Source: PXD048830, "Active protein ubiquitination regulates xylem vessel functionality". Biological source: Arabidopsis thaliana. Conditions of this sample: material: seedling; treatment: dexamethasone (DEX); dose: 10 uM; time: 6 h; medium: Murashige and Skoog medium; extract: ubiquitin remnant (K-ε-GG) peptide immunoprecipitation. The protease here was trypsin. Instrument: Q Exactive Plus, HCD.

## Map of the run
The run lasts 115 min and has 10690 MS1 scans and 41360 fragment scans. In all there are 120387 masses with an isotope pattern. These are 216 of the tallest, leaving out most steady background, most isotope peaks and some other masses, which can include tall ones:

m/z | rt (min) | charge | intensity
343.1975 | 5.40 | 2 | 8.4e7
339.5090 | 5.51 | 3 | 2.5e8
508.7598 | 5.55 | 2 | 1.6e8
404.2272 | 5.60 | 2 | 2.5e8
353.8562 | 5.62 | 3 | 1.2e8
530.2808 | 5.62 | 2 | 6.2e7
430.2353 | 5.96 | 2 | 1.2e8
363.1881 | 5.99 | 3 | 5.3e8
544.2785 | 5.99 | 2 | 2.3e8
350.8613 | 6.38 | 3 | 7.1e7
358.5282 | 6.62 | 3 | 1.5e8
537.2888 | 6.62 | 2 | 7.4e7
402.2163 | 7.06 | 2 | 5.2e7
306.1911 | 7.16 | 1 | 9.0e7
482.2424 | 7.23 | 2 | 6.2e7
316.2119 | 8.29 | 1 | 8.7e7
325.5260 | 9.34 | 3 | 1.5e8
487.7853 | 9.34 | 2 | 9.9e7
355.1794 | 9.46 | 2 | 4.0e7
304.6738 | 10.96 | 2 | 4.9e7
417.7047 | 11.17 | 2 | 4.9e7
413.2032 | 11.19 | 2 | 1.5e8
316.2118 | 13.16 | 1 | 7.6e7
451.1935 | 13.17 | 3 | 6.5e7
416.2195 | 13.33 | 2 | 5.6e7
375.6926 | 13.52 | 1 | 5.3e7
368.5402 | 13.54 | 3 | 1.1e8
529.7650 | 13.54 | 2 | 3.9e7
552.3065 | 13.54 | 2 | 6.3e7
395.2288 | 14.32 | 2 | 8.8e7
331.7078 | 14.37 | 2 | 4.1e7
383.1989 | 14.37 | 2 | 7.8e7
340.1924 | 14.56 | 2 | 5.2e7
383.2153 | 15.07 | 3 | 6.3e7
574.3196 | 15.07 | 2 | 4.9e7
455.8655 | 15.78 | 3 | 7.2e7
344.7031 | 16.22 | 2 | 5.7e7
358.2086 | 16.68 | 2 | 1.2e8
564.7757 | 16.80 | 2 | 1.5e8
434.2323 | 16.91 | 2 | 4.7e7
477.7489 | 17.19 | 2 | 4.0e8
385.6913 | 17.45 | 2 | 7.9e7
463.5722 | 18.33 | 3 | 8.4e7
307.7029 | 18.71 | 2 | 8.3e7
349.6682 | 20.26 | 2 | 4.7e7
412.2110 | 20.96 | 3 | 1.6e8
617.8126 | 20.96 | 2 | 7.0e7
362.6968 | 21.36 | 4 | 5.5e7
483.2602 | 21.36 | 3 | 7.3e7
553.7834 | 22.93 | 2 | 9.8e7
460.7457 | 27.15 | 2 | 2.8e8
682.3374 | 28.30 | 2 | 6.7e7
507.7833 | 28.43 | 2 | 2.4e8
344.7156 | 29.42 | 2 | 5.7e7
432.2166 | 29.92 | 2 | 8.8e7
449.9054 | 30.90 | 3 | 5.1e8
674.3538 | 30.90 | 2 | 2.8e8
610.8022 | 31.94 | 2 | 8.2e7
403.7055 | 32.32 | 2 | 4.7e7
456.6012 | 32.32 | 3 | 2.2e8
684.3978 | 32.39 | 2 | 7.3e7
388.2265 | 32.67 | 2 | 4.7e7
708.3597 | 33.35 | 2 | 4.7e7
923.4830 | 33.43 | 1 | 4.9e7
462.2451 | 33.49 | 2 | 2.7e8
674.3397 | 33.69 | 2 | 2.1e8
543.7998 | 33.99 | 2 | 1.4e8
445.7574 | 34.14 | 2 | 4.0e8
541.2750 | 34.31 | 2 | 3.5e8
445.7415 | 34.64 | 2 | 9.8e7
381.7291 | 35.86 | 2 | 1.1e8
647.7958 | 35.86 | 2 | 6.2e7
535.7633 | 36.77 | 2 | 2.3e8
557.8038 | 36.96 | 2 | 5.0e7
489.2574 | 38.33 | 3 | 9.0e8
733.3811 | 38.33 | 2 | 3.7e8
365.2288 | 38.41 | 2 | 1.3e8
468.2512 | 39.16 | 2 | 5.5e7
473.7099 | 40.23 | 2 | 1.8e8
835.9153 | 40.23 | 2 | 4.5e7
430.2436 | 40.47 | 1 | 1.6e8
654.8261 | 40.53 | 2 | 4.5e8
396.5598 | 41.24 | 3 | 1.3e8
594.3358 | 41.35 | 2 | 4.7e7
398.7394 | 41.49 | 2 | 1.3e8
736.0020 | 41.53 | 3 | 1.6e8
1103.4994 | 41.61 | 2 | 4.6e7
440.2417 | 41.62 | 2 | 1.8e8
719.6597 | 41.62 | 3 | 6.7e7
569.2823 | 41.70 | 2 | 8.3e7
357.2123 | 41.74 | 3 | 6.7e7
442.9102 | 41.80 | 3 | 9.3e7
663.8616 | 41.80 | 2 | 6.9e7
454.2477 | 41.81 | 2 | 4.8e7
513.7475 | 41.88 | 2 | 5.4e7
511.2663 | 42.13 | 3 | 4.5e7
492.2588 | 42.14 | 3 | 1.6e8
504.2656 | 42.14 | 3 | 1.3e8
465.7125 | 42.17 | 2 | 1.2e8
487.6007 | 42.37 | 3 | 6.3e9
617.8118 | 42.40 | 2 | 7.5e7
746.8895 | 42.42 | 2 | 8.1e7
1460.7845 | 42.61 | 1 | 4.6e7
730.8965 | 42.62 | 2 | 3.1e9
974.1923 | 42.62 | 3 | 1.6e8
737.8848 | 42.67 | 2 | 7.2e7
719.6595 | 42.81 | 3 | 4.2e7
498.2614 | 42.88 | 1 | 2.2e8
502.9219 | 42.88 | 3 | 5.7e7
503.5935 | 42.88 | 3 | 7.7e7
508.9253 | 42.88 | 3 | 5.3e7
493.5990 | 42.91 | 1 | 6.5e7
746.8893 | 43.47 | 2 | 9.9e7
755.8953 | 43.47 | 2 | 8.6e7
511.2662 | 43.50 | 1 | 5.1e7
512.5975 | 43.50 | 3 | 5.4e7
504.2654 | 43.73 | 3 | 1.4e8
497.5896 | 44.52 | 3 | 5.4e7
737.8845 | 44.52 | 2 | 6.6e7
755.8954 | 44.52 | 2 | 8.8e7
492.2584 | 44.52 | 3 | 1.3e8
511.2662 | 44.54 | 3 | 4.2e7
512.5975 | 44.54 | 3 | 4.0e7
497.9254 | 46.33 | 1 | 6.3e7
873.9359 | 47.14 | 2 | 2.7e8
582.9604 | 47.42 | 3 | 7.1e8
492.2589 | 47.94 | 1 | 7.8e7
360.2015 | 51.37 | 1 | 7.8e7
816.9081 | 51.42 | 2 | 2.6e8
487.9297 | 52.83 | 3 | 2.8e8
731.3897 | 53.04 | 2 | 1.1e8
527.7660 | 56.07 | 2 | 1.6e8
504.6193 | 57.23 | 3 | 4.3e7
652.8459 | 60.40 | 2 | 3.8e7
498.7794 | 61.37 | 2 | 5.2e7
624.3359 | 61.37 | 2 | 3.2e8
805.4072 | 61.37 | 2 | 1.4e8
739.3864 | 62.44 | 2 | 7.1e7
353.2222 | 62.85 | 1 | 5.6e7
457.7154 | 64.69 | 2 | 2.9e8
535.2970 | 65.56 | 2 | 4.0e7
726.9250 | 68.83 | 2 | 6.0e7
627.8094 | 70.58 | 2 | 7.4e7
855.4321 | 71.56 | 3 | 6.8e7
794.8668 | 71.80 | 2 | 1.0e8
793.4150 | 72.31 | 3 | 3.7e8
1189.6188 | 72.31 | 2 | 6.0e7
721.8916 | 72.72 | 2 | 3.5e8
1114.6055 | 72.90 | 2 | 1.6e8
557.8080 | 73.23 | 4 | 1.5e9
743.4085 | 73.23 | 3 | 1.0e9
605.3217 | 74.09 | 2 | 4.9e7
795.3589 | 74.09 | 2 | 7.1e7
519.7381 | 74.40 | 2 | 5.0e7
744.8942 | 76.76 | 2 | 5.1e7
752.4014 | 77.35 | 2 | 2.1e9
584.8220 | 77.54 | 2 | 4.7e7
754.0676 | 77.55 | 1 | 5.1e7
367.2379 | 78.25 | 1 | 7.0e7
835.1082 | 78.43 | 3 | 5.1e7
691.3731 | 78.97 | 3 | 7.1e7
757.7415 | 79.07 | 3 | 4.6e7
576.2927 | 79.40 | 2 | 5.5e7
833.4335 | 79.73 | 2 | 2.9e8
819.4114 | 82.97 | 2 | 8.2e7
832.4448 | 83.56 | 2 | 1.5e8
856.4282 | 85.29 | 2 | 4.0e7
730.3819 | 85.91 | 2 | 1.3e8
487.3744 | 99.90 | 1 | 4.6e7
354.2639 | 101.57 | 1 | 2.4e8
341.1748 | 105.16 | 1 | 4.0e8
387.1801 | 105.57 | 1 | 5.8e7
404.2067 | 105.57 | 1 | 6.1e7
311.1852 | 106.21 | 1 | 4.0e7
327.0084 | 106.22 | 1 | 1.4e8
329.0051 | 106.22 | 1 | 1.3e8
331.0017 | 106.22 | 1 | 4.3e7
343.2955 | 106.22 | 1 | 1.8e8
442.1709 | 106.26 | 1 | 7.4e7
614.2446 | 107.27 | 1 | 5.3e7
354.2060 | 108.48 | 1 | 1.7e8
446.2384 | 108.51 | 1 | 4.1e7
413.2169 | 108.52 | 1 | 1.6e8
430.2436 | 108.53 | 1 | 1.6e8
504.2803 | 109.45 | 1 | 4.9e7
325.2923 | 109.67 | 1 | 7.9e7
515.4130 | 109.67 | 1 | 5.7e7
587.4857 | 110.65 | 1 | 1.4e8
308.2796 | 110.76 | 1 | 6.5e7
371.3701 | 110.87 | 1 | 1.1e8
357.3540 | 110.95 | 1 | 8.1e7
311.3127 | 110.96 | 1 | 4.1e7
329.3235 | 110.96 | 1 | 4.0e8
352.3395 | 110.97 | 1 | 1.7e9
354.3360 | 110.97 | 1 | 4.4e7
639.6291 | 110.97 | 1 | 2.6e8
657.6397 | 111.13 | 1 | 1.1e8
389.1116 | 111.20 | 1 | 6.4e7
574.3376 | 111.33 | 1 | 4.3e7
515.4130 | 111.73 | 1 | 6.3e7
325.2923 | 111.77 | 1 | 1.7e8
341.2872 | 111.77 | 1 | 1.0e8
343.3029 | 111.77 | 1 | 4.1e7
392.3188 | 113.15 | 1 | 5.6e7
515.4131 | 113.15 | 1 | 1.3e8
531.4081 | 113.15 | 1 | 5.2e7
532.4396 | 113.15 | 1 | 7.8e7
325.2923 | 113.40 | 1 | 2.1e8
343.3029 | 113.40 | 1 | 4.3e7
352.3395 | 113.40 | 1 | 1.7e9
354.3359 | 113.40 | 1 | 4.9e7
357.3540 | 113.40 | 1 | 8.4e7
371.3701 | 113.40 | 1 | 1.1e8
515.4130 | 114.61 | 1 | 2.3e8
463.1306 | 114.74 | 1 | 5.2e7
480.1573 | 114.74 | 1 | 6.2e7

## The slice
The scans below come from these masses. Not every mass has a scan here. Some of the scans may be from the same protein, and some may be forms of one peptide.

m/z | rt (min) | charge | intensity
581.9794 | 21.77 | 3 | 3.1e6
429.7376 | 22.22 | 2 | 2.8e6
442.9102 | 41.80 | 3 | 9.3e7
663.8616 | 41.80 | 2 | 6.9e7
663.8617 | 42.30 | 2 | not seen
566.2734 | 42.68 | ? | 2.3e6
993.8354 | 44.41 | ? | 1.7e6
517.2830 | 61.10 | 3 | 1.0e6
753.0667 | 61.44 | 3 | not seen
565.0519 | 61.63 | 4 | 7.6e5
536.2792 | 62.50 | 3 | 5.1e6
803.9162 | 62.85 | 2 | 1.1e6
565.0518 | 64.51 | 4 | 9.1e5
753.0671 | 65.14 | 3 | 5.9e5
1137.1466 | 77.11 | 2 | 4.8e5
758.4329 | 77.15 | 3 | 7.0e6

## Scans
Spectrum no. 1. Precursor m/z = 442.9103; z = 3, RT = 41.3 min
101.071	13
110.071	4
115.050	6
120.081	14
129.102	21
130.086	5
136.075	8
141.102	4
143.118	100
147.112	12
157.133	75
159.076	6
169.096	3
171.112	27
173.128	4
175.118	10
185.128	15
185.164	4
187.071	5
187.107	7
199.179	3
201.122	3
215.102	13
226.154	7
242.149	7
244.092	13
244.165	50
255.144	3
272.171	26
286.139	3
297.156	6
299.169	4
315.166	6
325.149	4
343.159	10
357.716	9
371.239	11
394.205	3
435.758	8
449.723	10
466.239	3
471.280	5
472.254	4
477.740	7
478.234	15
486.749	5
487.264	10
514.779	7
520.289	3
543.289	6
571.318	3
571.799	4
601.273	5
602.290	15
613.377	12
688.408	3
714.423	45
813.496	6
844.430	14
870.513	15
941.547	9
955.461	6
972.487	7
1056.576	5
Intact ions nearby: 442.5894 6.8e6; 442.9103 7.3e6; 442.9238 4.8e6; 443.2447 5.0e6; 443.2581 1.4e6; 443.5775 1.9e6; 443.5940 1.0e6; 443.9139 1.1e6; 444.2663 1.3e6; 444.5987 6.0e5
Likeliest peptide: ALGLQK(gg)DGWPK 0.99
Source protein: hypothetical protein (AT9943_LOCUS3214, A0A7G2E0W2)
Peak identities: 157.133 = a(2)+ | 244.165 = y(2)+ | 129.102 = y(1)-H2O+ | 478.234 = y(7)-NH3++ | 602.290 = y(5)+ | 185.128 = b(2)+ | 844.430 = y(6)+ | 101.071 = imm(Q) | 147.112 = y(1)+ | 487.264 = y(4)+ | 226.154 = y(2)-H2O+ | 972.487 = y(7)+ | 477.740 = y(7)-H2O++ | 242.149 = b(3)+ | 543.289 = y(8)++ | 955.461 = y(7)-NH3+ | 130.086 = y(1)-NH3+ | 601.273 = int. K(gg)DGW | 486.749 = y(7)++ | 571.799 = y(9)++ | 299.169 = int. GLQ

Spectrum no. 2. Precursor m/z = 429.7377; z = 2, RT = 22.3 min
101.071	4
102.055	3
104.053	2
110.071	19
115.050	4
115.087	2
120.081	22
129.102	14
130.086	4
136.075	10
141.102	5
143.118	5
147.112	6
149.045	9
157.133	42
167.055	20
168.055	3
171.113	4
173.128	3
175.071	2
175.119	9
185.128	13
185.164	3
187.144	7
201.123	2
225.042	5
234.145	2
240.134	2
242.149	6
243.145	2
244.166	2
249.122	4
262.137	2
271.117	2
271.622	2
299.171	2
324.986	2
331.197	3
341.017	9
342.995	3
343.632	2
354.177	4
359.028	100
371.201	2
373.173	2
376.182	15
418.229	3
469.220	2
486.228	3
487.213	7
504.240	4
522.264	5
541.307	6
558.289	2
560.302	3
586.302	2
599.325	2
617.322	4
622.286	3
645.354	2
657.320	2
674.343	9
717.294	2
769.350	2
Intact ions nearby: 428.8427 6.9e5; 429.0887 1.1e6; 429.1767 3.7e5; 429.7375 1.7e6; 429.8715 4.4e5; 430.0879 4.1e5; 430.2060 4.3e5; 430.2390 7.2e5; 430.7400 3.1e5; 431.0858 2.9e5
Compared with scan 1, this peptide measures about 468.25 Da lighter. Recurring here: that scan's b(2)+ and b(3)+. Shifted by that mass: scan 1's y(6)+ to 376.182 (y(2)+ here), y(7)+ to 504.240 (y(3)+ here).
Likeliest peptide: ALGLQK(gg)D 0.95
Source protein: hypothetical protein (AT9943_LOCUS3214, A0A7G2E0W2)
Peak identities: 157.133 = a(2)+ | 376.182 = y(2)+ | 185.128 = b(2)+ | 674.343 = y(5)+ | 487.213 = y(3)-NH3+ | 242.149 = b(3)+ | 541.307 = int. GLQK(gg) | 101.071 = imm(Q) | 617.322 = y(4)+ | 504.240 = y(3)+ | 486.228 = y(3)-H2O+ | 299.171 = int. GLQ | 657.320 = y(5)-NH3+

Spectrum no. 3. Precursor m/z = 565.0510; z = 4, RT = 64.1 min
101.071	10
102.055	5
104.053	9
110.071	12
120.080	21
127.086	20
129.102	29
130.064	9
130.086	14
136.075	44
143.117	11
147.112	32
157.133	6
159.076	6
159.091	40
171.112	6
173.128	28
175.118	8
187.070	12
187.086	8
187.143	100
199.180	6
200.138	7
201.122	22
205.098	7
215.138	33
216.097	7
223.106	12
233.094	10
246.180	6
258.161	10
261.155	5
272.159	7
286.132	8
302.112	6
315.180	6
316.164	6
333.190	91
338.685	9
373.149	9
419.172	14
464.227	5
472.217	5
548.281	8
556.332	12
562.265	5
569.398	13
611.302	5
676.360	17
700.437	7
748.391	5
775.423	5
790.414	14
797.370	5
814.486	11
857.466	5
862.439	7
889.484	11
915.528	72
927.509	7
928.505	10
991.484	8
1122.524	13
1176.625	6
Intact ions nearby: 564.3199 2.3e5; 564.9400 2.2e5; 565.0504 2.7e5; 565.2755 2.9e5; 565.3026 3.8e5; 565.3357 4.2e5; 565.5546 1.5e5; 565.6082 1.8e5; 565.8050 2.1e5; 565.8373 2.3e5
Likeliest peptide: ISYESKPYITSVVK(gg)NTWK 0.90
Source protein: hypothetical protein (AT9943_LOCUS3214, A0A7G2E0W2)
Peak identities: 333.190 = y(2)+ | 136.075 = imm(Y) | 159.091 = imm(W) | 147.112 = y(1)+ | 129.102 = y(1)-H2O+ | 173.128 = a(2)+ | 201.122 = b(2)+ | 130.086 = y(1)-NH3+ | 790.414 = y(5)+ | 889.484 = y(6)+ | 548.281 = y(4)+ | 315.180 = y(2)-H2O+ | 316.164 = y(2)-NH3+ | 1176.625 = y(9)+ | 102.055 = imm(E) | 775.423 = y(12)++

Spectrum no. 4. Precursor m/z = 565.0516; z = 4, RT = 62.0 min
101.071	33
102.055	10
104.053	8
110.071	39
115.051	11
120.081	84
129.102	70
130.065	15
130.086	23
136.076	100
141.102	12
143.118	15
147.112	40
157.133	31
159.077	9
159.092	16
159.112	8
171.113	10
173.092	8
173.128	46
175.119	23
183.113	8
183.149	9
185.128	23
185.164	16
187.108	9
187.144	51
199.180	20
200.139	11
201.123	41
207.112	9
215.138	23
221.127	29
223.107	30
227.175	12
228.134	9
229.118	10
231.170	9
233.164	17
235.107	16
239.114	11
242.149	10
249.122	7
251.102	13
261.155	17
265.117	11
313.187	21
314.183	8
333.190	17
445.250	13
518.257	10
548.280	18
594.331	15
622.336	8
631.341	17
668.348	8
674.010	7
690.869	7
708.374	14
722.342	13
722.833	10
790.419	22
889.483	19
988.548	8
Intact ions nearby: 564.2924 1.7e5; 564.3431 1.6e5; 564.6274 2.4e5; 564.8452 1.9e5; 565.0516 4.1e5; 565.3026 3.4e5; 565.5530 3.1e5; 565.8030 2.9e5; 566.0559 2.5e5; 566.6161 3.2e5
Same precursor as scan 3, but 2 min earlier. Shared peaks include scan 3's b(2)+, y(1)+, y(2)+, y(4)+, y(5)+ and y(6)+.
Likeliest peptide: ISYESKPYITSVVK(gg)NTWK 0.90
Source protein: hypothetical protein (AT9943_LOCUS3214, A0A7G2E0W2)
Peak identities: 136.076 = imm(Y) | 129.102 = y(1)-H2O+ | 173.128 = a(2)+ | 201.123 = b(2)+ | 147.112 = y(1)+ | 130.086 = y(1)-NH3+ | 790.419 = y(5)+ | 313.187 = int. SKP | 889.483 = y(6)+ | 548.280 = y(4)+ | 333.190 = y(2)+ | 159.092 = imm(W) | 445.250 = y(6)++ | 102.055 = imm(E) | 183.113 = b(2)-H2O+ | 988.548 = y(7)+

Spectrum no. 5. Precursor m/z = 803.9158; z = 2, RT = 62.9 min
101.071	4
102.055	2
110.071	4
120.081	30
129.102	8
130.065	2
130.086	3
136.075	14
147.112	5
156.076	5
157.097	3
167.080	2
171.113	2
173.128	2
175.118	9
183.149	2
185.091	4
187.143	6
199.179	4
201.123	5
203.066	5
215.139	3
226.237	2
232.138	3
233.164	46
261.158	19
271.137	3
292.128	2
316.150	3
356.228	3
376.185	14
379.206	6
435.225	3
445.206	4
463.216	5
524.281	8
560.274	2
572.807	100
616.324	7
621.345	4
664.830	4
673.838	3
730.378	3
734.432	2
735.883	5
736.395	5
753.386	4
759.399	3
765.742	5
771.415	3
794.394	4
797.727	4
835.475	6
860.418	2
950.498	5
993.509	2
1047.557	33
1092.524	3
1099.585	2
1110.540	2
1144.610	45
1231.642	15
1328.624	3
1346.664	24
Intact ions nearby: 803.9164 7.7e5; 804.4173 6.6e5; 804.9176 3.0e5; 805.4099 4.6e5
Likeliest peptide: FIDSPPDTLK(gg)GFR 0.99
Source protein: hypothetical protein (AT9943_LOCUS3214, A0A7G2E0W2)
Peak identities: 572.807 = y(9)++ | 233.164 = a(2)+ | 1144.610 = y(9)+ | 1047.557 = y(8)+ | 120.081 = imm(F) | 1346.664 = y(11)+ | 261.158 = b(2)+ | 1231.642 = y(10)+ | 376.185 = b(3)+ | 175.118 = y(1)+ | 524.281 = y(8)++ | 616.324 = y(10)++ | 835.475 = y(6)+ | 187.143 = int. TL-CO | 379.206 = y(3)+ | 950.498 = y(7)+ | 203.066 = int. DS | 463.216 = b(4)+ | 664.830 = y(11)-H2O++ | 445.206 = b(4)-H2O+ | 621.345 = y(4)+ | 185.091 = int. SP | 730.378 = y(12)++ | 673.838 = y(11)++ | 356.228 = int. LK(gg) | 435.225 = a(4)+ | 215.139 = int. TL | 157.097 = int. SP-CO | 316.150 = int. IDS | 167.080 = int. SP-H2O | 734.432 = y(5)+ | 560.274 = b(5)+

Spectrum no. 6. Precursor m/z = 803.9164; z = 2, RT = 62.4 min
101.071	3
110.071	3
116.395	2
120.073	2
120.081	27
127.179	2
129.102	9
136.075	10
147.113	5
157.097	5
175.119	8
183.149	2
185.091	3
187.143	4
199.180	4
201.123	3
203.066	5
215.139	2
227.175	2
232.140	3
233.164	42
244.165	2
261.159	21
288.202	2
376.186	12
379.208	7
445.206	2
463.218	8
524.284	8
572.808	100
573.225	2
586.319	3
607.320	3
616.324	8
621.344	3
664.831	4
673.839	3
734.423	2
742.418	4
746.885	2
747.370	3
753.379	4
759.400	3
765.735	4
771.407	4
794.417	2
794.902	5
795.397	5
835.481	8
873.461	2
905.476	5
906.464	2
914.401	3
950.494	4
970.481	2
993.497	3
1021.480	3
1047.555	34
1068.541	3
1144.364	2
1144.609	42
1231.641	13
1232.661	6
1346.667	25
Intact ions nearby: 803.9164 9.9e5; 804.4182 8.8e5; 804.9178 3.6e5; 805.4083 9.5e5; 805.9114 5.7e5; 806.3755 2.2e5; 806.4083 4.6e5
Same precursor as scan 5. Recurring here: scan 5's y(8)+, y(8)++, y(9)+, y(9)++, y(10)+, y(10)++, y(11)+ and y(11)++.
Likeliest peptide: FIDSPPDTLK(gg)GFR 0.99
Source protein: hypothetical protein (AT9943_LOCUS3214, A0A7G2E0W2)
Peak identities: 572.808 = y(9)++ | 1144.609 = y(9)+ | 233.164 = a(2)+ | 1047.555 = y(8)+ | 120.081 = imm(F) | 1346.667 = y(11)+ | 261.159 = b(2)+ | 1231.641 = y(10)+ | 376.186 = b(3)+ | 463.218 = b(4)+ | 616.324 = y(10)++ | 835.481 = y(6)+ | 175.119 = y(1)+ | 524.284 = y(8)++ | 379.208 = y(3)+ | 157.097 = int. SP-CO | 795.397 = precursor-NH3++ | 203.066 = int. DS | 794.902 = precursor-H2O++ | 187.143 = int. TL-CO | 664.831 = y(11)-H2O++ | 185.091 = int. SP | 673.839 = y(11)++ | 607.320 = y(10)-H2O++ | 621.344 = y(4)+ | 734.423 = y(5)+ | 445.206 = b(4)-H2O+ | 215.139 = int. TL

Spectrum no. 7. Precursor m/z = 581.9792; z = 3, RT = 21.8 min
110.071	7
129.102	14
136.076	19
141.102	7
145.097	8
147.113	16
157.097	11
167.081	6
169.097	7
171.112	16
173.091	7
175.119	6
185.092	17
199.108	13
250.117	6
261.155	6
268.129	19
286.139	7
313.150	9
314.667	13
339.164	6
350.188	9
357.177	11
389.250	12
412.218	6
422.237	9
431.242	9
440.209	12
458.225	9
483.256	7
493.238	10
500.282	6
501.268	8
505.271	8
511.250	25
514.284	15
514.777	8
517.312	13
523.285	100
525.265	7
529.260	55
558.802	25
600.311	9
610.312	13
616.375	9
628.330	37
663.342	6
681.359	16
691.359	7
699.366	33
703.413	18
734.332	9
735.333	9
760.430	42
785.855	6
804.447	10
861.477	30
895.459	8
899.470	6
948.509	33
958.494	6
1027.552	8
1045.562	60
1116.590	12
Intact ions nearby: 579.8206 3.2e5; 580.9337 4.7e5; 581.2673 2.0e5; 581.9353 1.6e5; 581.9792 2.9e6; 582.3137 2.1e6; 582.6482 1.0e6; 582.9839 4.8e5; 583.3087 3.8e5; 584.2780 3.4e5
Likeliest peptide: PTSATAVAPSTGSVQK(gg)K 0.99
Source protein: Peptide methionine sulfoxide reductase B9 (MSRB9, Q84JT6)
Peak identities: 523.285 = y(9)++ | 1045.562 = y(9)+ | 529.260 = b(6)+ | 760.430 = y(6)+ | 628.330 = b(7)+ | 699.366 = b(8)+ | 948.509 = y(8)+ | 861.477 = y(7)+ | 511.250 = b(6)-H2O+ | 558.802 = y(10)++ | 268.129 = b(3)-H2O+ | 703.413 = y(5)+ | 185.092 = int. PS | 147.113 = y(1)+ | 681.359 = b(8)-H2O+ | 171.112 = a(2)+ | 514.284 = y(9)-H2O++ | 129.102 = y(1)-H2O+ | 199.108 = b(2)+ | 610.312 = b(7)-H2O+ | 517.312 = y(3)+ | 1116.590 = y(10)+ | 389.250 = y(2)+ | 440.209 = b(5)-H2O+ | 357.177 = b(4)+ | 157.097 = int. PS-CO | 616.375 = y(4)+ | 431.242 = y(7)++ | 458.225 = b(5)+ | 422.237 = y(7)-H2O++ | 145.097 = int. AT-CO | 501.268 = a(6)+ | 1027.552 = y(9)-H2O+ | 286.139 = b(3)+ | 141.102 = int. AP-CO | 173.091 = int. AT | 169.097 = int. AP | 339.164 = b(4)-H2O+ | 167.081 = int. PS-H2O | 500.282 = y(3)-NH3+

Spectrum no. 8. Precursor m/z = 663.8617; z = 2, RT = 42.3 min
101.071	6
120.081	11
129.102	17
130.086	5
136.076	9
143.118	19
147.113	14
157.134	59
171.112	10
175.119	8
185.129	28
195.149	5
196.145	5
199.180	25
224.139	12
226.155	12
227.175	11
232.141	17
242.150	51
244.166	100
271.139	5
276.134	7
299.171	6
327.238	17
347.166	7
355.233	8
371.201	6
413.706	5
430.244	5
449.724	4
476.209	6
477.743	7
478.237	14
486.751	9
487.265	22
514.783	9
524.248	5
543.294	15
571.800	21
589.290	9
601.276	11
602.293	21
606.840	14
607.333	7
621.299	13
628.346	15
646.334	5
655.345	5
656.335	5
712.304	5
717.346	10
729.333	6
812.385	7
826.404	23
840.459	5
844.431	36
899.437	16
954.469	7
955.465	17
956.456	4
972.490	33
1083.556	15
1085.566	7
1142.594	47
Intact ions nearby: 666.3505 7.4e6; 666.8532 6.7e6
The same neutral mass as scan 1, at another charge. Shared peaks include that scan's y(2)+, y(4)+, y(5)+, y(6)+, y(7)+, y(7)++, y(8)++ and y(9)++.
Likeliest peptide: ALGLQK(gg)DGWPK 0.99
Source protein: hypothetical protein (AT9943_LOCUS3214, A0A7G2E0W2)
Peak identities: 244.166 = y(2)+ | 157.134 = a(2)+ | 242.150 = b(3)+ | 1142.594 = y(9)+ | 844.431 = y(6)+ | 972.490 = y(7)+ | 185.129 = b(2)+ | 487.265 = y(4)+ | 602.293 = y(5)+ | 571.800 = y(9)++ | 143.118 = int. LG-CO | 955.465 = y(7)-NH3+ | 129.102 = y(1)-H2O+ | 327.238 = a(4)+ | 1083.556 = b(9)+ | 543.294 = y(8)++ | 628.346 = y(10)++ | 478.237 = y(7)-NH3++ | 147.113 = y(1)+ | 226.155 = y(2)-H2O+ | 224.139 = b(3)-H2O+ | 601.276 = int. K(gg)DGW | 171.112 = int. LG | 486.751 = y(7)++ | 355.233 = b(4)+ | 954.469 = y(7)-H2O+ | 477.743 = y(7)-H2O++ | 1085.566 = y(8)+ | 101.071 = imm(Q) | 371.201 = int. QK(gg) | 299.171 = int. GLQ | 655.345 = precursor-NH3++ | 430.244 = y(3)+ | 130.086 = y(1)-NH3+ | 840.459 = b(7)+

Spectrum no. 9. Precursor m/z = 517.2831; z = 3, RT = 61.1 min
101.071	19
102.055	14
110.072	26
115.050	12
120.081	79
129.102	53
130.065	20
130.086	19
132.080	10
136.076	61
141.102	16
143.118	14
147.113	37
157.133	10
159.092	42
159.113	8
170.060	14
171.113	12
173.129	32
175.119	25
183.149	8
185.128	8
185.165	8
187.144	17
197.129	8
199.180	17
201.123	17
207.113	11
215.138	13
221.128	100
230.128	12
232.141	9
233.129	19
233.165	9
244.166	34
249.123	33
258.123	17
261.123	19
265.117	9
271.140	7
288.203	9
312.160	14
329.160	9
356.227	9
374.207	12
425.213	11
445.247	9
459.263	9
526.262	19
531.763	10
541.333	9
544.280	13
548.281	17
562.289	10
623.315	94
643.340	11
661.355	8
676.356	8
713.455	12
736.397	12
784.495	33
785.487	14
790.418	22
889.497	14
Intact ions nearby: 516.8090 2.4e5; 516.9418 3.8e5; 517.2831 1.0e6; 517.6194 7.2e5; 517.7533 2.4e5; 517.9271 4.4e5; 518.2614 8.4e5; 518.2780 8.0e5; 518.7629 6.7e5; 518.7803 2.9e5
Against scan 3, this peptide measures about 707.35 Da lighter. The peaks in common include scan 3's y(1)+, y(4)+ and y(5)+.
Likeliest peptide: PYITSVVK(gg)NTWK 0.99
Source protein: hypothetical protein (AT9943_LOCUS3214, A0A7G2E0W2)
Peak identities: 136.076 = imm(Y) | 129.102 = y(1)-H2O+ | 159.092 = imm(W) | 147.113 = y(1)+ | 790.418 = y(5)+ | 233.129 = a(2)+ | 130.086 = y(1)-NH3+ | 261.123 = b(2)+ | 548.281 = y(4)+ | 544.280 = b(5)-H2O+ | 374.207 = b(3)+ | 643.340 = b(6)-H2O+ | 562.289 = b(5)+ | 445.247 = y(6)++ | 661.355 = b(6)+

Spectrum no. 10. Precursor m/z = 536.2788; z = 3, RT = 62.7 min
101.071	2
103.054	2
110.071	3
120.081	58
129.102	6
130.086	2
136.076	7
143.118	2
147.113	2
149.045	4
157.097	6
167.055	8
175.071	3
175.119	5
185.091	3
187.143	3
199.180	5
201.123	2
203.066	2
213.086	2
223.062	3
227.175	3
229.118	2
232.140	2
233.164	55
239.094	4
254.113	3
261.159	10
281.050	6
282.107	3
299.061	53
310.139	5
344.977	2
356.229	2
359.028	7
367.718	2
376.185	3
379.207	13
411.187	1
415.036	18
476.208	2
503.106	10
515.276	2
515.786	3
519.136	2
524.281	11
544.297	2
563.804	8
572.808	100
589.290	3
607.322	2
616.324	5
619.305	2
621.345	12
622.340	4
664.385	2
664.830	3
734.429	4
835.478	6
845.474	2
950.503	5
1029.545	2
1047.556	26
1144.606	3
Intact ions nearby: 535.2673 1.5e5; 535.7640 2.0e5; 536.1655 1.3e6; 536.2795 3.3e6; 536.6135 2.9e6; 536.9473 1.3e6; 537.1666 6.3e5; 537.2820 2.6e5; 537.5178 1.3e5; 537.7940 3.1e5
Same neutral mass as scan 5, at another charge and at about the same time. The peaks in common include scan 5's y(5)+, y(6)+, y(7)+, y(8)+, y(8)++, y(9)+, y(9)++ and y(10)++.
Likeliest peptide: FIDSPPDTLK(gg)GFR 0.99
Source protein: hypothetical protein (AT9943_LOCUS3214, A0A7G2E0W2)
Peak identities: 572.808 = y(9)++ | 120.081 = imm(F) | 233.164 = a(2)+ | 1047.556 = y(8)+ | 379.207 = y(3)+ | 621.345 = y(4)+ | 524.281 = y(8)++ | 261.159 = b(2)+ | 563.804 = y(9)-H2O++ | 835.478 = y(6)+ | 157.097 = int. SP-CO | 950.503 = y(7)+ | 310.139 = int. PPD | 175.119 = y(1)+ | 616.324 = y(10)++ | 734.429 = y(5)+ | 185.091 = int. SP | 664.830 = y(11)-H2O++ | 175.071 = int. DS-CO | 1144.606 = y(9)+ | 376.185 = b(3)+ | 203.066 = int. DS | 607.322 = y(10)-H2O++ | 229.118 = int. ID | 1029.545 = y(8)-H2O+ | 356.229 = int. LK(gg) | 201.123 = int. ID-CO | 515.276 = y(8)-H2O++ | 367.718 = y(5)++ | 213.086 = int. PD | 411.187 = int. PPDT

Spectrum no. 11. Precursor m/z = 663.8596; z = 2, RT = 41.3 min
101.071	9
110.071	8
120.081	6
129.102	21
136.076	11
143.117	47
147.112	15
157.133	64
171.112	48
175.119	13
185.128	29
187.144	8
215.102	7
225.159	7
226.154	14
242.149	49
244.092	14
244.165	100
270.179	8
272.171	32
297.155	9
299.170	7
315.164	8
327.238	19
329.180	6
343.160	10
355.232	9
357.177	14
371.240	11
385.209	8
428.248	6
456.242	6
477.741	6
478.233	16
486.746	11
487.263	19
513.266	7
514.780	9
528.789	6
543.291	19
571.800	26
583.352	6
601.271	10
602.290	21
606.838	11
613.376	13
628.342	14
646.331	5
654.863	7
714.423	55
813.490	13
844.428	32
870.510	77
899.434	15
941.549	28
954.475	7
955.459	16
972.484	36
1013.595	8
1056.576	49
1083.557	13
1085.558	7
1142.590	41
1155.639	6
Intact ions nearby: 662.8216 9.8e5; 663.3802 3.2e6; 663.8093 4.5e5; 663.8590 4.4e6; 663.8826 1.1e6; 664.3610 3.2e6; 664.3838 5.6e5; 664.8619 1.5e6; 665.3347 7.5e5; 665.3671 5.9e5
Same precursor as scan 8. Shared peaks include that scan's y(5)+, y(6)+, y(7)+, y(7)++, y(8)++, y(9)+, y(9)++ and y(10)++.
Likeliest peptide: ALGLQK(gg)DGWPK 0.99
Source protein: hypothetical protein (AT9943_LOCUS3214, A0A7G2E0W2)
Peak identities: 244.165 = y(2)+ | 157.133 = a(2)+ | 242.149 = b(3)+ | 171.112 = int. LG | 143.117 = int. LG-CO | 1142.590 = y(9)+ | 972.484 = y(7)+ | 844.428 = y(6)+ | 185.128 = b(2)+ | 571.800 = y(9)++ | 129.102 = y(1)-H2O+ | 602.290 = y(5)+ | 543.291 = y(8)++ | 327.238 = a(4)+ | 487.263 = y(4)+ | 478.233 = y(7)-NH3++ | 955.459 = y(7)-NH3+ | 147.112 = y(1)+ | 226.154 = y(2)-H2O+ | 628.342 = y(10)++ | 1083.557 = b(9)+ | 486.746 = y(7)++ | 601.271 = int. K(gg)DGW | 101.071 = imm(Q) | 355.232 = b(4)+ | 299.170 = int. GLQ | 954.475 = y(7)-H2O+ | 477.741 = y(7)-H2O++

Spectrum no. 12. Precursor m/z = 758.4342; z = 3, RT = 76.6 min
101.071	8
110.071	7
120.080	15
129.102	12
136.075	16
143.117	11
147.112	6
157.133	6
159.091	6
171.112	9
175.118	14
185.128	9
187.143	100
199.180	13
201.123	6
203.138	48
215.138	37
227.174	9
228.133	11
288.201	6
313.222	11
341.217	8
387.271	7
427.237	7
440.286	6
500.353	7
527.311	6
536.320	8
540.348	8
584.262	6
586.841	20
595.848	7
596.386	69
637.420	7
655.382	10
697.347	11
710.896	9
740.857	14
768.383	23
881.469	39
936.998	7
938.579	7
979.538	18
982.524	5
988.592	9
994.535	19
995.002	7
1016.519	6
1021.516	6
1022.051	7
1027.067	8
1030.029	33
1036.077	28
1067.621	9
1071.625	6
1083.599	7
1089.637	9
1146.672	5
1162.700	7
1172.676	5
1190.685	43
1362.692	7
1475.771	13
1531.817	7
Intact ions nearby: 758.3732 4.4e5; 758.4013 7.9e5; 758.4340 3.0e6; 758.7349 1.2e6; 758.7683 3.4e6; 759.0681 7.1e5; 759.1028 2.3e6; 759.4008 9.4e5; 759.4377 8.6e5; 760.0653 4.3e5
Likeliest peptide: LGGLVRPPPTTTPEDK(gg)LALIA 0.99
Source protein: hypothetical protein (AT9943_LOCUS3214, A0A7G2E0W2)
Peak identities: 596.386 = b(6)+ | 203.138 = y(2)+ | 1190.685 = b(12)+ | 1036.077 = b(19)++ | 768.383 = int. PEDK(gg)LA | 586.841 = b(12)-H2O++ | 979.538 = b(18)++ | 313.222 = a(4)+ | 228.133 = b(3)+ | 143.117 = a(2)+ | 697.347 = int. PEDK(gg)L | 171.112 = b(2)+ | 1089.637 = b(11)+ | 988.592 = b(10)+ | 185.128 = y(2)-H2O+ | 1027.067 = b(19)-H2O++ | 341.217 = b(4)+ | 540.348 = int. K(gg)LAL | 536.320 = b(11)-H2O++ | 1083.599 = y(9)+ | 595.848 = b(12)++ | 1531.817 = b(15)+ | 440.286 = b(5)+ | 1071.625 = b(11)-H2O+ | 584.262 = int. PEDK(gg) | 1172.676 = b(12)-H2O+

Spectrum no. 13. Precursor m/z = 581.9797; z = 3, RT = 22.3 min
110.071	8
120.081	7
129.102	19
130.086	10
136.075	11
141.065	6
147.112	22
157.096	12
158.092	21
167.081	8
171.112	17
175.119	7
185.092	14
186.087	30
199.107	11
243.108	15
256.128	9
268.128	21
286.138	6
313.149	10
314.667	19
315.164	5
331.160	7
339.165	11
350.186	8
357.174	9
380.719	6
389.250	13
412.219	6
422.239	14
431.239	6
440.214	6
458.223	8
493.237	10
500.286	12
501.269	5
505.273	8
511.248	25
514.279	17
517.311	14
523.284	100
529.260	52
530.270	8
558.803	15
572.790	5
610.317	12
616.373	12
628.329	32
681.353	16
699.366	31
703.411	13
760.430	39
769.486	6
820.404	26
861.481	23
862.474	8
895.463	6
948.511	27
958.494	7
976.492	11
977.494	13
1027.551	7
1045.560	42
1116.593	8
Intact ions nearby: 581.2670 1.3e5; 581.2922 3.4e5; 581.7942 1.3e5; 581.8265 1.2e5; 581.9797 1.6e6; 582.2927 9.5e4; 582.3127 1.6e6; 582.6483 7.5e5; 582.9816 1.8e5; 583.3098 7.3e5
Same precursor as scan 7. Shared peaks include scan 7's y(6)+, y(7)+, y(7)++, y(8)+, y(9)+, y(9)++, y(10)+ and y(10)++.
Likeliest peptide: PTSATAVAPSTGSVQK(gg)K 0.99
Source protein: Peptide methionine sulfoxide reductase B9 (MSRB9, Q84JT6)
Peak identities: 523.284 = y(9)++ | 529.260 = b(6)+ | 1045.560 = y(9)+ | 760.430 = y(6)+ | 628.329 = b(7)+ | 699.366 = b(8)+ | 948.511 = y(8)+ | 511.248 = b(6)-H2O+ | 861.481 = y(7)+ | 147.112 = y(1)+ | 268.128 = b(3)-H2O+ | 129.102 = y(1)-H2O+ | 514.279 = y(9)-H2O++ | 171.112 = a(2)+ | 681.353 = b(8)-H2O+ | 558.803 = y(10)++ | 185.092 = int. PS | 422.239 = y(7)-H2O++ | 517.311 = y(3)+ | 703.411 = y(5)+ | 389.250 = y(2)+ | 500.286 = y(3)-NH3+ | 616.373 = y(4)+ | 157.096 = int. PS-CO | 610.317 = b(7)-H2O+ | 199.107 = b(2)+ | 339.165 = b(4)-H2O+ | 130.086 = y(1)-NH3+ | 357.174 = b(4)+ | 256.128 = int. APS | 167.081 = int. PS-H2O | 1116.593 = y(10)+ | 458.223 = b(5)+ | 1027.551 = y(9)-H2O+ | 331.160 = int. SATA | 380.719 = y(6)++ | 440.214 = b(5)-H2O+ | 286.138 = b(3)+ | 431.239 = y(7)++ | 315.164 = int. SVQ | 501.269 = a(6)+

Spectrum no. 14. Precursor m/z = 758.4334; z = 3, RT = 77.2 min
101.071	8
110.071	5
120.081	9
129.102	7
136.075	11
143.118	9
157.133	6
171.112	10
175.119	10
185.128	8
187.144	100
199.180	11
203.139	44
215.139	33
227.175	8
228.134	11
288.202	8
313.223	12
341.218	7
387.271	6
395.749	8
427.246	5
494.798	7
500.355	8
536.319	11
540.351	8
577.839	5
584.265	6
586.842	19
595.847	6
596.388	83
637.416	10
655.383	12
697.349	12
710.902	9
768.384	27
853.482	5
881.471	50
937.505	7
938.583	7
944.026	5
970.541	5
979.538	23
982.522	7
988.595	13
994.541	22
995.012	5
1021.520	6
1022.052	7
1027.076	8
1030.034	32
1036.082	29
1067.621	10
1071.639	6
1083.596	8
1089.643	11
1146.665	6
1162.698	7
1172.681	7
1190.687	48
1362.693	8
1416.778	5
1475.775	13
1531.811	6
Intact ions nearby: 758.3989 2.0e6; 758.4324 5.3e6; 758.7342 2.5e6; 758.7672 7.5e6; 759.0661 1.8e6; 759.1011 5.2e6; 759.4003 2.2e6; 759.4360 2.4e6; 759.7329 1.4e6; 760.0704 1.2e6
Same precursor as scan 12. The peaks in common include scan 12's b(11)+, b(12)+, b(12)++, b(15)+, b(18)++, b(19)++, y(2)+ and y(9)+.
Likeliest peptide: LGGLVRPPPTTTPEDK(gg)LALIA 0.99
Source protein: hypothetical protein (AT9943_LOCUS3214, A0A7G2E0W2)
Peak identities: 596.388 = b(6)+ | 1190.687 = b(12)+ | 203.139 = y(2)+ | 1036.082 = b(19)++ | 768.384 = int. PEDK(gg)LA | 979.538 = b(18)++ | 586.842 = b(12)-H2O++ | 988.595 = b(10)+ | 697.349 = int. PEDK(gg)L | 313.223 = a(4)+ | 199.180 = int. LI-CO | 1089.643 = b(11)+ | 228.134 = b(3)+ | 536.319 = b(11)-H2O++ | 171.112 = b(2)+ | 143.118 = a(2)+ | 185.128 = y(2)-H2O+ | 1027.076 = b(19)-H2O++ | 1083.596 = y(9)+ | 227.175 = int. LI | 540.351 = int. K(gg)LAL | 395.749 = b(8)++ | 1172.681 = b(12)-H2O+ | 341.218 = b(4)+ | 1162.698 = a(12)+ | 494.798 = b(10)++ | 1071.639 = b(11)-H2O+ | 1531.811 = b(15)+ | 584.265 = int. PEDK(gg) | 595.847 = b(12)++ | 970.541 = b(18)-H2O++ | 1416.778 = b(14)+ | 944.026 = b(17)++

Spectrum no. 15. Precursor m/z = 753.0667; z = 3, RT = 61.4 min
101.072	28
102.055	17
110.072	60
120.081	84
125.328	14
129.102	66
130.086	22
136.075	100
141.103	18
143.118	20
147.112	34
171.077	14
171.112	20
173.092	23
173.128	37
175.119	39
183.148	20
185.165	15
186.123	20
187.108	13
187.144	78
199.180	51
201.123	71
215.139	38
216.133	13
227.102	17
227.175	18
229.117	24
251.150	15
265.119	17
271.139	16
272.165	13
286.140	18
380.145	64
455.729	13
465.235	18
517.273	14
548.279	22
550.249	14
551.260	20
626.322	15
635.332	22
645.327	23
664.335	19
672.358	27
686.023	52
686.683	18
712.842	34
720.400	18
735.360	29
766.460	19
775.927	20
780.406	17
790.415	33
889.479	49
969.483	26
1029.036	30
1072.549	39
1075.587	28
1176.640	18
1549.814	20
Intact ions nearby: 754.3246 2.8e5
The same neutral mass as scan 4, at another charge. Recurring here: scan 4's b(2)+, y(1)+, y(4)+, y(5)+ and y(6)+.
Likeliest peptide: ISYESKPYITSVVK(gg)NTWK 0.99
Source protein: hypothetical protein (AT9943_LOCUS3214, A0A7G2E0W2)
Peak identities: 136.075 = imm(Y) | 201.123 = b(2)+ | 129.102 = y(1)-H2O+ | 380.145 = int. SYE | 889.479 = y(6)+ | 1072.549 = y(17)++ | 173.128 = a(2)+ | 147.112 = y(1)+ | 790.415 = y(5)+ | 1029.036 = y(16)++ | 1075.587 = y(8)+ | 130.086 = y(1)-NH3+ | 635.332 = b(11)++ | 548.279 = y(4)+ | 1549.814 = y(12)+ | 465.235 = int. YITS | 1176.640 = y(9)+ | 102.055 = imm(E) | 626.322 = b(11)-H2O++

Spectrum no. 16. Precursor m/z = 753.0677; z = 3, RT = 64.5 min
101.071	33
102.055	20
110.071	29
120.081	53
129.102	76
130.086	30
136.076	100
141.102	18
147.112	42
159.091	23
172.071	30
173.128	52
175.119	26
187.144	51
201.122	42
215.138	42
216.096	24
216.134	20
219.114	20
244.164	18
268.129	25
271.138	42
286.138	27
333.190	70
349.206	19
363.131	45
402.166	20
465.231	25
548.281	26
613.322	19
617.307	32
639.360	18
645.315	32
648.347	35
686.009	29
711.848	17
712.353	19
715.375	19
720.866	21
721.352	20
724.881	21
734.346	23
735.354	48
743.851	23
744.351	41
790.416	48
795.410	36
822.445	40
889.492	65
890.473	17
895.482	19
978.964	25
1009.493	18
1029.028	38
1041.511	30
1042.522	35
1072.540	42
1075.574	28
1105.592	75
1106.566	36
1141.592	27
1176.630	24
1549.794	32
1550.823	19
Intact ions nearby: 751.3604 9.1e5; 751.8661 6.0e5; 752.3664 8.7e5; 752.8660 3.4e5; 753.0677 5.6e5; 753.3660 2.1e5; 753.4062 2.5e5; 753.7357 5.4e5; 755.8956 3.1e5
Same precursor as scan 15, but 3 min later. The peaks in common include that scan's y(1)+, y(4)+, y(5)+, y(6)+, y(8)+, y(9)+, y(16)++ and y(17)++.
Likeliest peptide: ISYESKPYITSVVK(gg)NTWK 0.99
Source protein: hypothetical protein (AT9943_LOCUS3214, A0A7G2E0W2)
Peak identities: 136.076 = imm(Y) | 129.102 = y(1)-H2O+ | 333.190 = y(2)+ | 889.492 = y(6)+ | 173.128 = a(2)+ | 790.416 = y(5)+ | 1072.540 = y(17)++ | 147.112 = y(1)+ | 201.122 = b(2)+ | 1029.028 = y(16)++ | 130.086 = y(1)-NH3+ | 1075.574 = y(8)+ | 548.281 = y(4)+ | 465.231 = int. YITS | 1176.630 = y(9)+ | 159.091 = imm(W) | 102.055 = imm(E)

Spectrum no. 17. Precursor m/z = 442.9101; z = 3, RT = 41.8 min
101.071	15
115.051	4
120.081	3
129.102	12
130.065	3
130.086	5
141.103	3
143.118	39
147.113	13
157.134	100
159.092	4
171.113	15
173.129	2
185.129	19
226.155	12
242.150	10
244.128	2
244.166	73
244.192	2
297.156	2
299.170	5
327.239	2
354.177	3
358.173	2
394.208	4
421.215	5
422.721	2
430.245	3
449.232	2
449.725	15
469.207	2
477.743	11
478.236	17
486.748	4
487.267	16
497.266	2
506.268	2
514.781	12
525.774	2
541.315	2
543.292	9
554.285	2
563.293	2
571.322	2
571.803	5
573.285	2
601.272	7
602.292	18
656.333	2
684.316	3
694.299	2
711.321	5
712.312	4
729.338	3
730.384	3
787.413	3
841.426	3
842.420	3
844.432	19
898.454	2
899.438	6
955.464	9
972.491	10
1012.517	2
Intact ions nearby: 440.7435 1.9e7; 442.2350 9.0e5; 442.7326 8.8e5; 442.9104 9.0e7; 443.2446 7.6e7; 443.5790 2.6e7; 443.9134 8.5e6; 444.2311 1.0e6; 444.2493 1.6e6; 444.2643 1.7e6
The same neutral mass as scan 8, in a different charge state and at about the same time. Shared peaks include scan 8's y(3)+, y(4)+, y(5)+, y(6)+, y(7)+, y(7)++, y(8)++ and y(9)++.
Likeliest peptide: ALGLQK(gg)DGWPK 0.99
Source protein: hypothetical protein (AT9943_LOCUS3214, A0A7G2E0W2)
Peak identities: 157.134 = a(2)+ | 244.166 = y(2)+ | 143.118 = int. LG-CO | 185.129 = b(2)+ | 844.432 = y(6)+ | 602.292 = y(5)+ | 478.236 = y(7)-NH3++ | 487.267 = y(4)+ | 101.071 = imm(Q) | 171.113 = int. LG | 147.113 = y(1)+ | 129.102 = y(1)-H2O+ | 226.155 = y(2)-H2O+ | 477.743 = y(7)-H2O++ | 972.491 = y(7)+ | 242.150 = b(3)+ | 955.464 = y(7)-NH3+ | 543.292 = y(8)++ | 601.272 = int. K(gg)DGW | 571.803 = y(9)++ | 299.170 = int. GLQ | 130.086 = y(1)-NH3+ | 159.092 = imm(W) | 486.748 = y(7)++ | 430.245 = y(3)+ | 563.293 = y(9)-NH3++ | 358.173 = int. K(gg)D | 422.721 = y(6)++

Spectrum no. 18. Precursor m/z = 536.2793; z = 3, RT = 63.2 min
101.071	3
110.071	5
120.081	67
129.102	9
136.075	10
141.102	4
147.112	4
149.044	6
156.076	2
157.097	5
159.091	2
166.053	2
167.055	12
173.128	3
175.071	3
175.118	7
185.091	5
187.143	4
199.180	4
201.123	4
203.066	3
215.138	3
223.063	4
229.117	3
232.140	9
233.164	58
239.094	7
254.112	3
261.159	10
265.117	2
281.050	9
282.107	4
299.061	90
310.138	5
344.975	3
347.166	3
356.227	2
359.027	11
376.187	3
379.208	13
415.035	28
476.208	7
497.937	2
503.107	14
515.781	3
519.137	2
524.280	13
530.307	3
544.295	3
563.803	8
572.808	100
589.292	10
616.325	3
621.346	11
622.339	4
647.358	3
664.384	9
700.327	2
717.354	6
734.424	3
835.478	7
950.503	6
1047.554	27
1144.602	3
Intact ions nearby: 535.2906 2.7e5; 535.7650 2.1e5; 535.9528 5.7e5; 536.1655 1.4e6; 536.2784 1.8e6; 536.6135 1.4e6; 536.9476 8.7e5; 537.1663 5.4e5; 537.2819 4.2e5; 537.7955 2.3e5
Same neutral mass as scan 5, at another charge and at about the same time. The peaks in common include that scan's y(5)+, y(6)+, y(7)+, y(8)+, y(8)++, y(9)+, y(9)++ and y(10)++.
Likeliest peptide: FIDSPPDTLK(gg)GFR 0.98
Source protein: hypothetical protein (AT9943_LOCUS3214, A0A7G2E0W2)
Peak identities: 572.808 = y(9)++ | 120.081 = imm(F) | 233.164 = a(2)+ | 1047.554 = y(8)+ | 524.280 = y(8)++ | 379.208 = y(3)+ | 621.346 = y(4)+ | 261.159 = b(2)+ | 563.803 = y(9)-H2O++ | 175.118 = y(1)+ | 835.478 = y(6)+ | 950.503 = y(7)+ | 157.097 = int. SP-CO | 185.091 = int. SP | 310.138 = int. PPD | 187.143 = int. TL-CO | 201.123 = int. ID-CO | 1144.602 = y(9)+ | 734.424 = y(5)+ | 376.187 = b(3)+ | 215.138 = int. TL | 175.071 = int. DS-CO | 616.325 = y(10)++ | 229.117 = int. ID | 203.066 = int. DS | 356.227 = int. LK(gg)

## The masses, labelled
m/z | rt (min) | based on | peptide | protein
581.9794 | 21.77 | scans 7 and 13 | PTSATAVAPSTGSVQK(gg)K | MSRB9
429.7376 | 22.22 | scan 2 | ALGLQK(gg)D | hypothetical protein (A0A7G2E0W2)
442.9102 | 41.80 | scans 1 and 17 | ALGLQK(gg)DGWPK | hypothetical protein (A0A7G2E0W2)
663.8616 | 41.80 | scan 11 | ALGLQK(gg)DGWPK | hypothetical protein (A0A7G2E0W2)
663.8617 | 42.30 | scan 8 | ALGLQK(gg)DGWPK | hypothetical protein (A0A7G2E0W2)
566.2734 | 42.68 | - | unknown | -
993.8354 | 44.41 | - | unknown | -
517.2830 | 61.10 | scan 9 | PYITSVVK(gg)NTWK | hypothetical protein (A0A7G2E0W2)
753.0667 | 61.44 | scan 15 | ISYESKPYITSVVK(gg)NTWK | hypothetical protein (A0A7G2E0W2)
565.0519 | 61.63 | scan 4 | ISYESKPYITSVVK(gg)NTWK | hypothetical protein (A0A7G2E0W2)
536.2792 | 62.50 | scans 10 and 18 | FIDSPPDTLK(gg)GFR | hypothetical protein (A0A7G2E0W2)
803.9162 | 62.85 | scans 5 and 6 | FIDSPPDTLK(gg)GFR | hypothetical protein (A0A7G2E0W2)
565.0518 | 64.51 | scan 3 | ISYESKPYITSVVK(gg)NTWK | hypothetical protein (A0A7G2E0W2)
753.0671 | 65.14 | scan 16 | ISYESKPYITSVVK(gg)NTWK | hypothetical protein (A0A7G2E0W2)
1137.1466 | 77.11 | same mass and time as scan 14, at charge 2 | LGGLVRPPPTTTPEDK(gg)LALIA | hypothetical protein (A0A7G2E0W2)
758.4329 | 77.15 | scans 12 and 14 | LGGLVRPPPTTTPEDK(gg)LALIA | hypothetical protein (A0A7G2E0W2)

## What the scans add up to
- Scans 1, 2, 3, 4, 5, 6, 8, 9, 10, 11, 12, 14, 15, 16, 17 and 18: 6 peptides of hypothetical protein (AT9943_LOCUS3214, A0A7G2E0W2). These scans cover residues 39-51, 154-171, 281-291 and 496-516 of its 516 residues.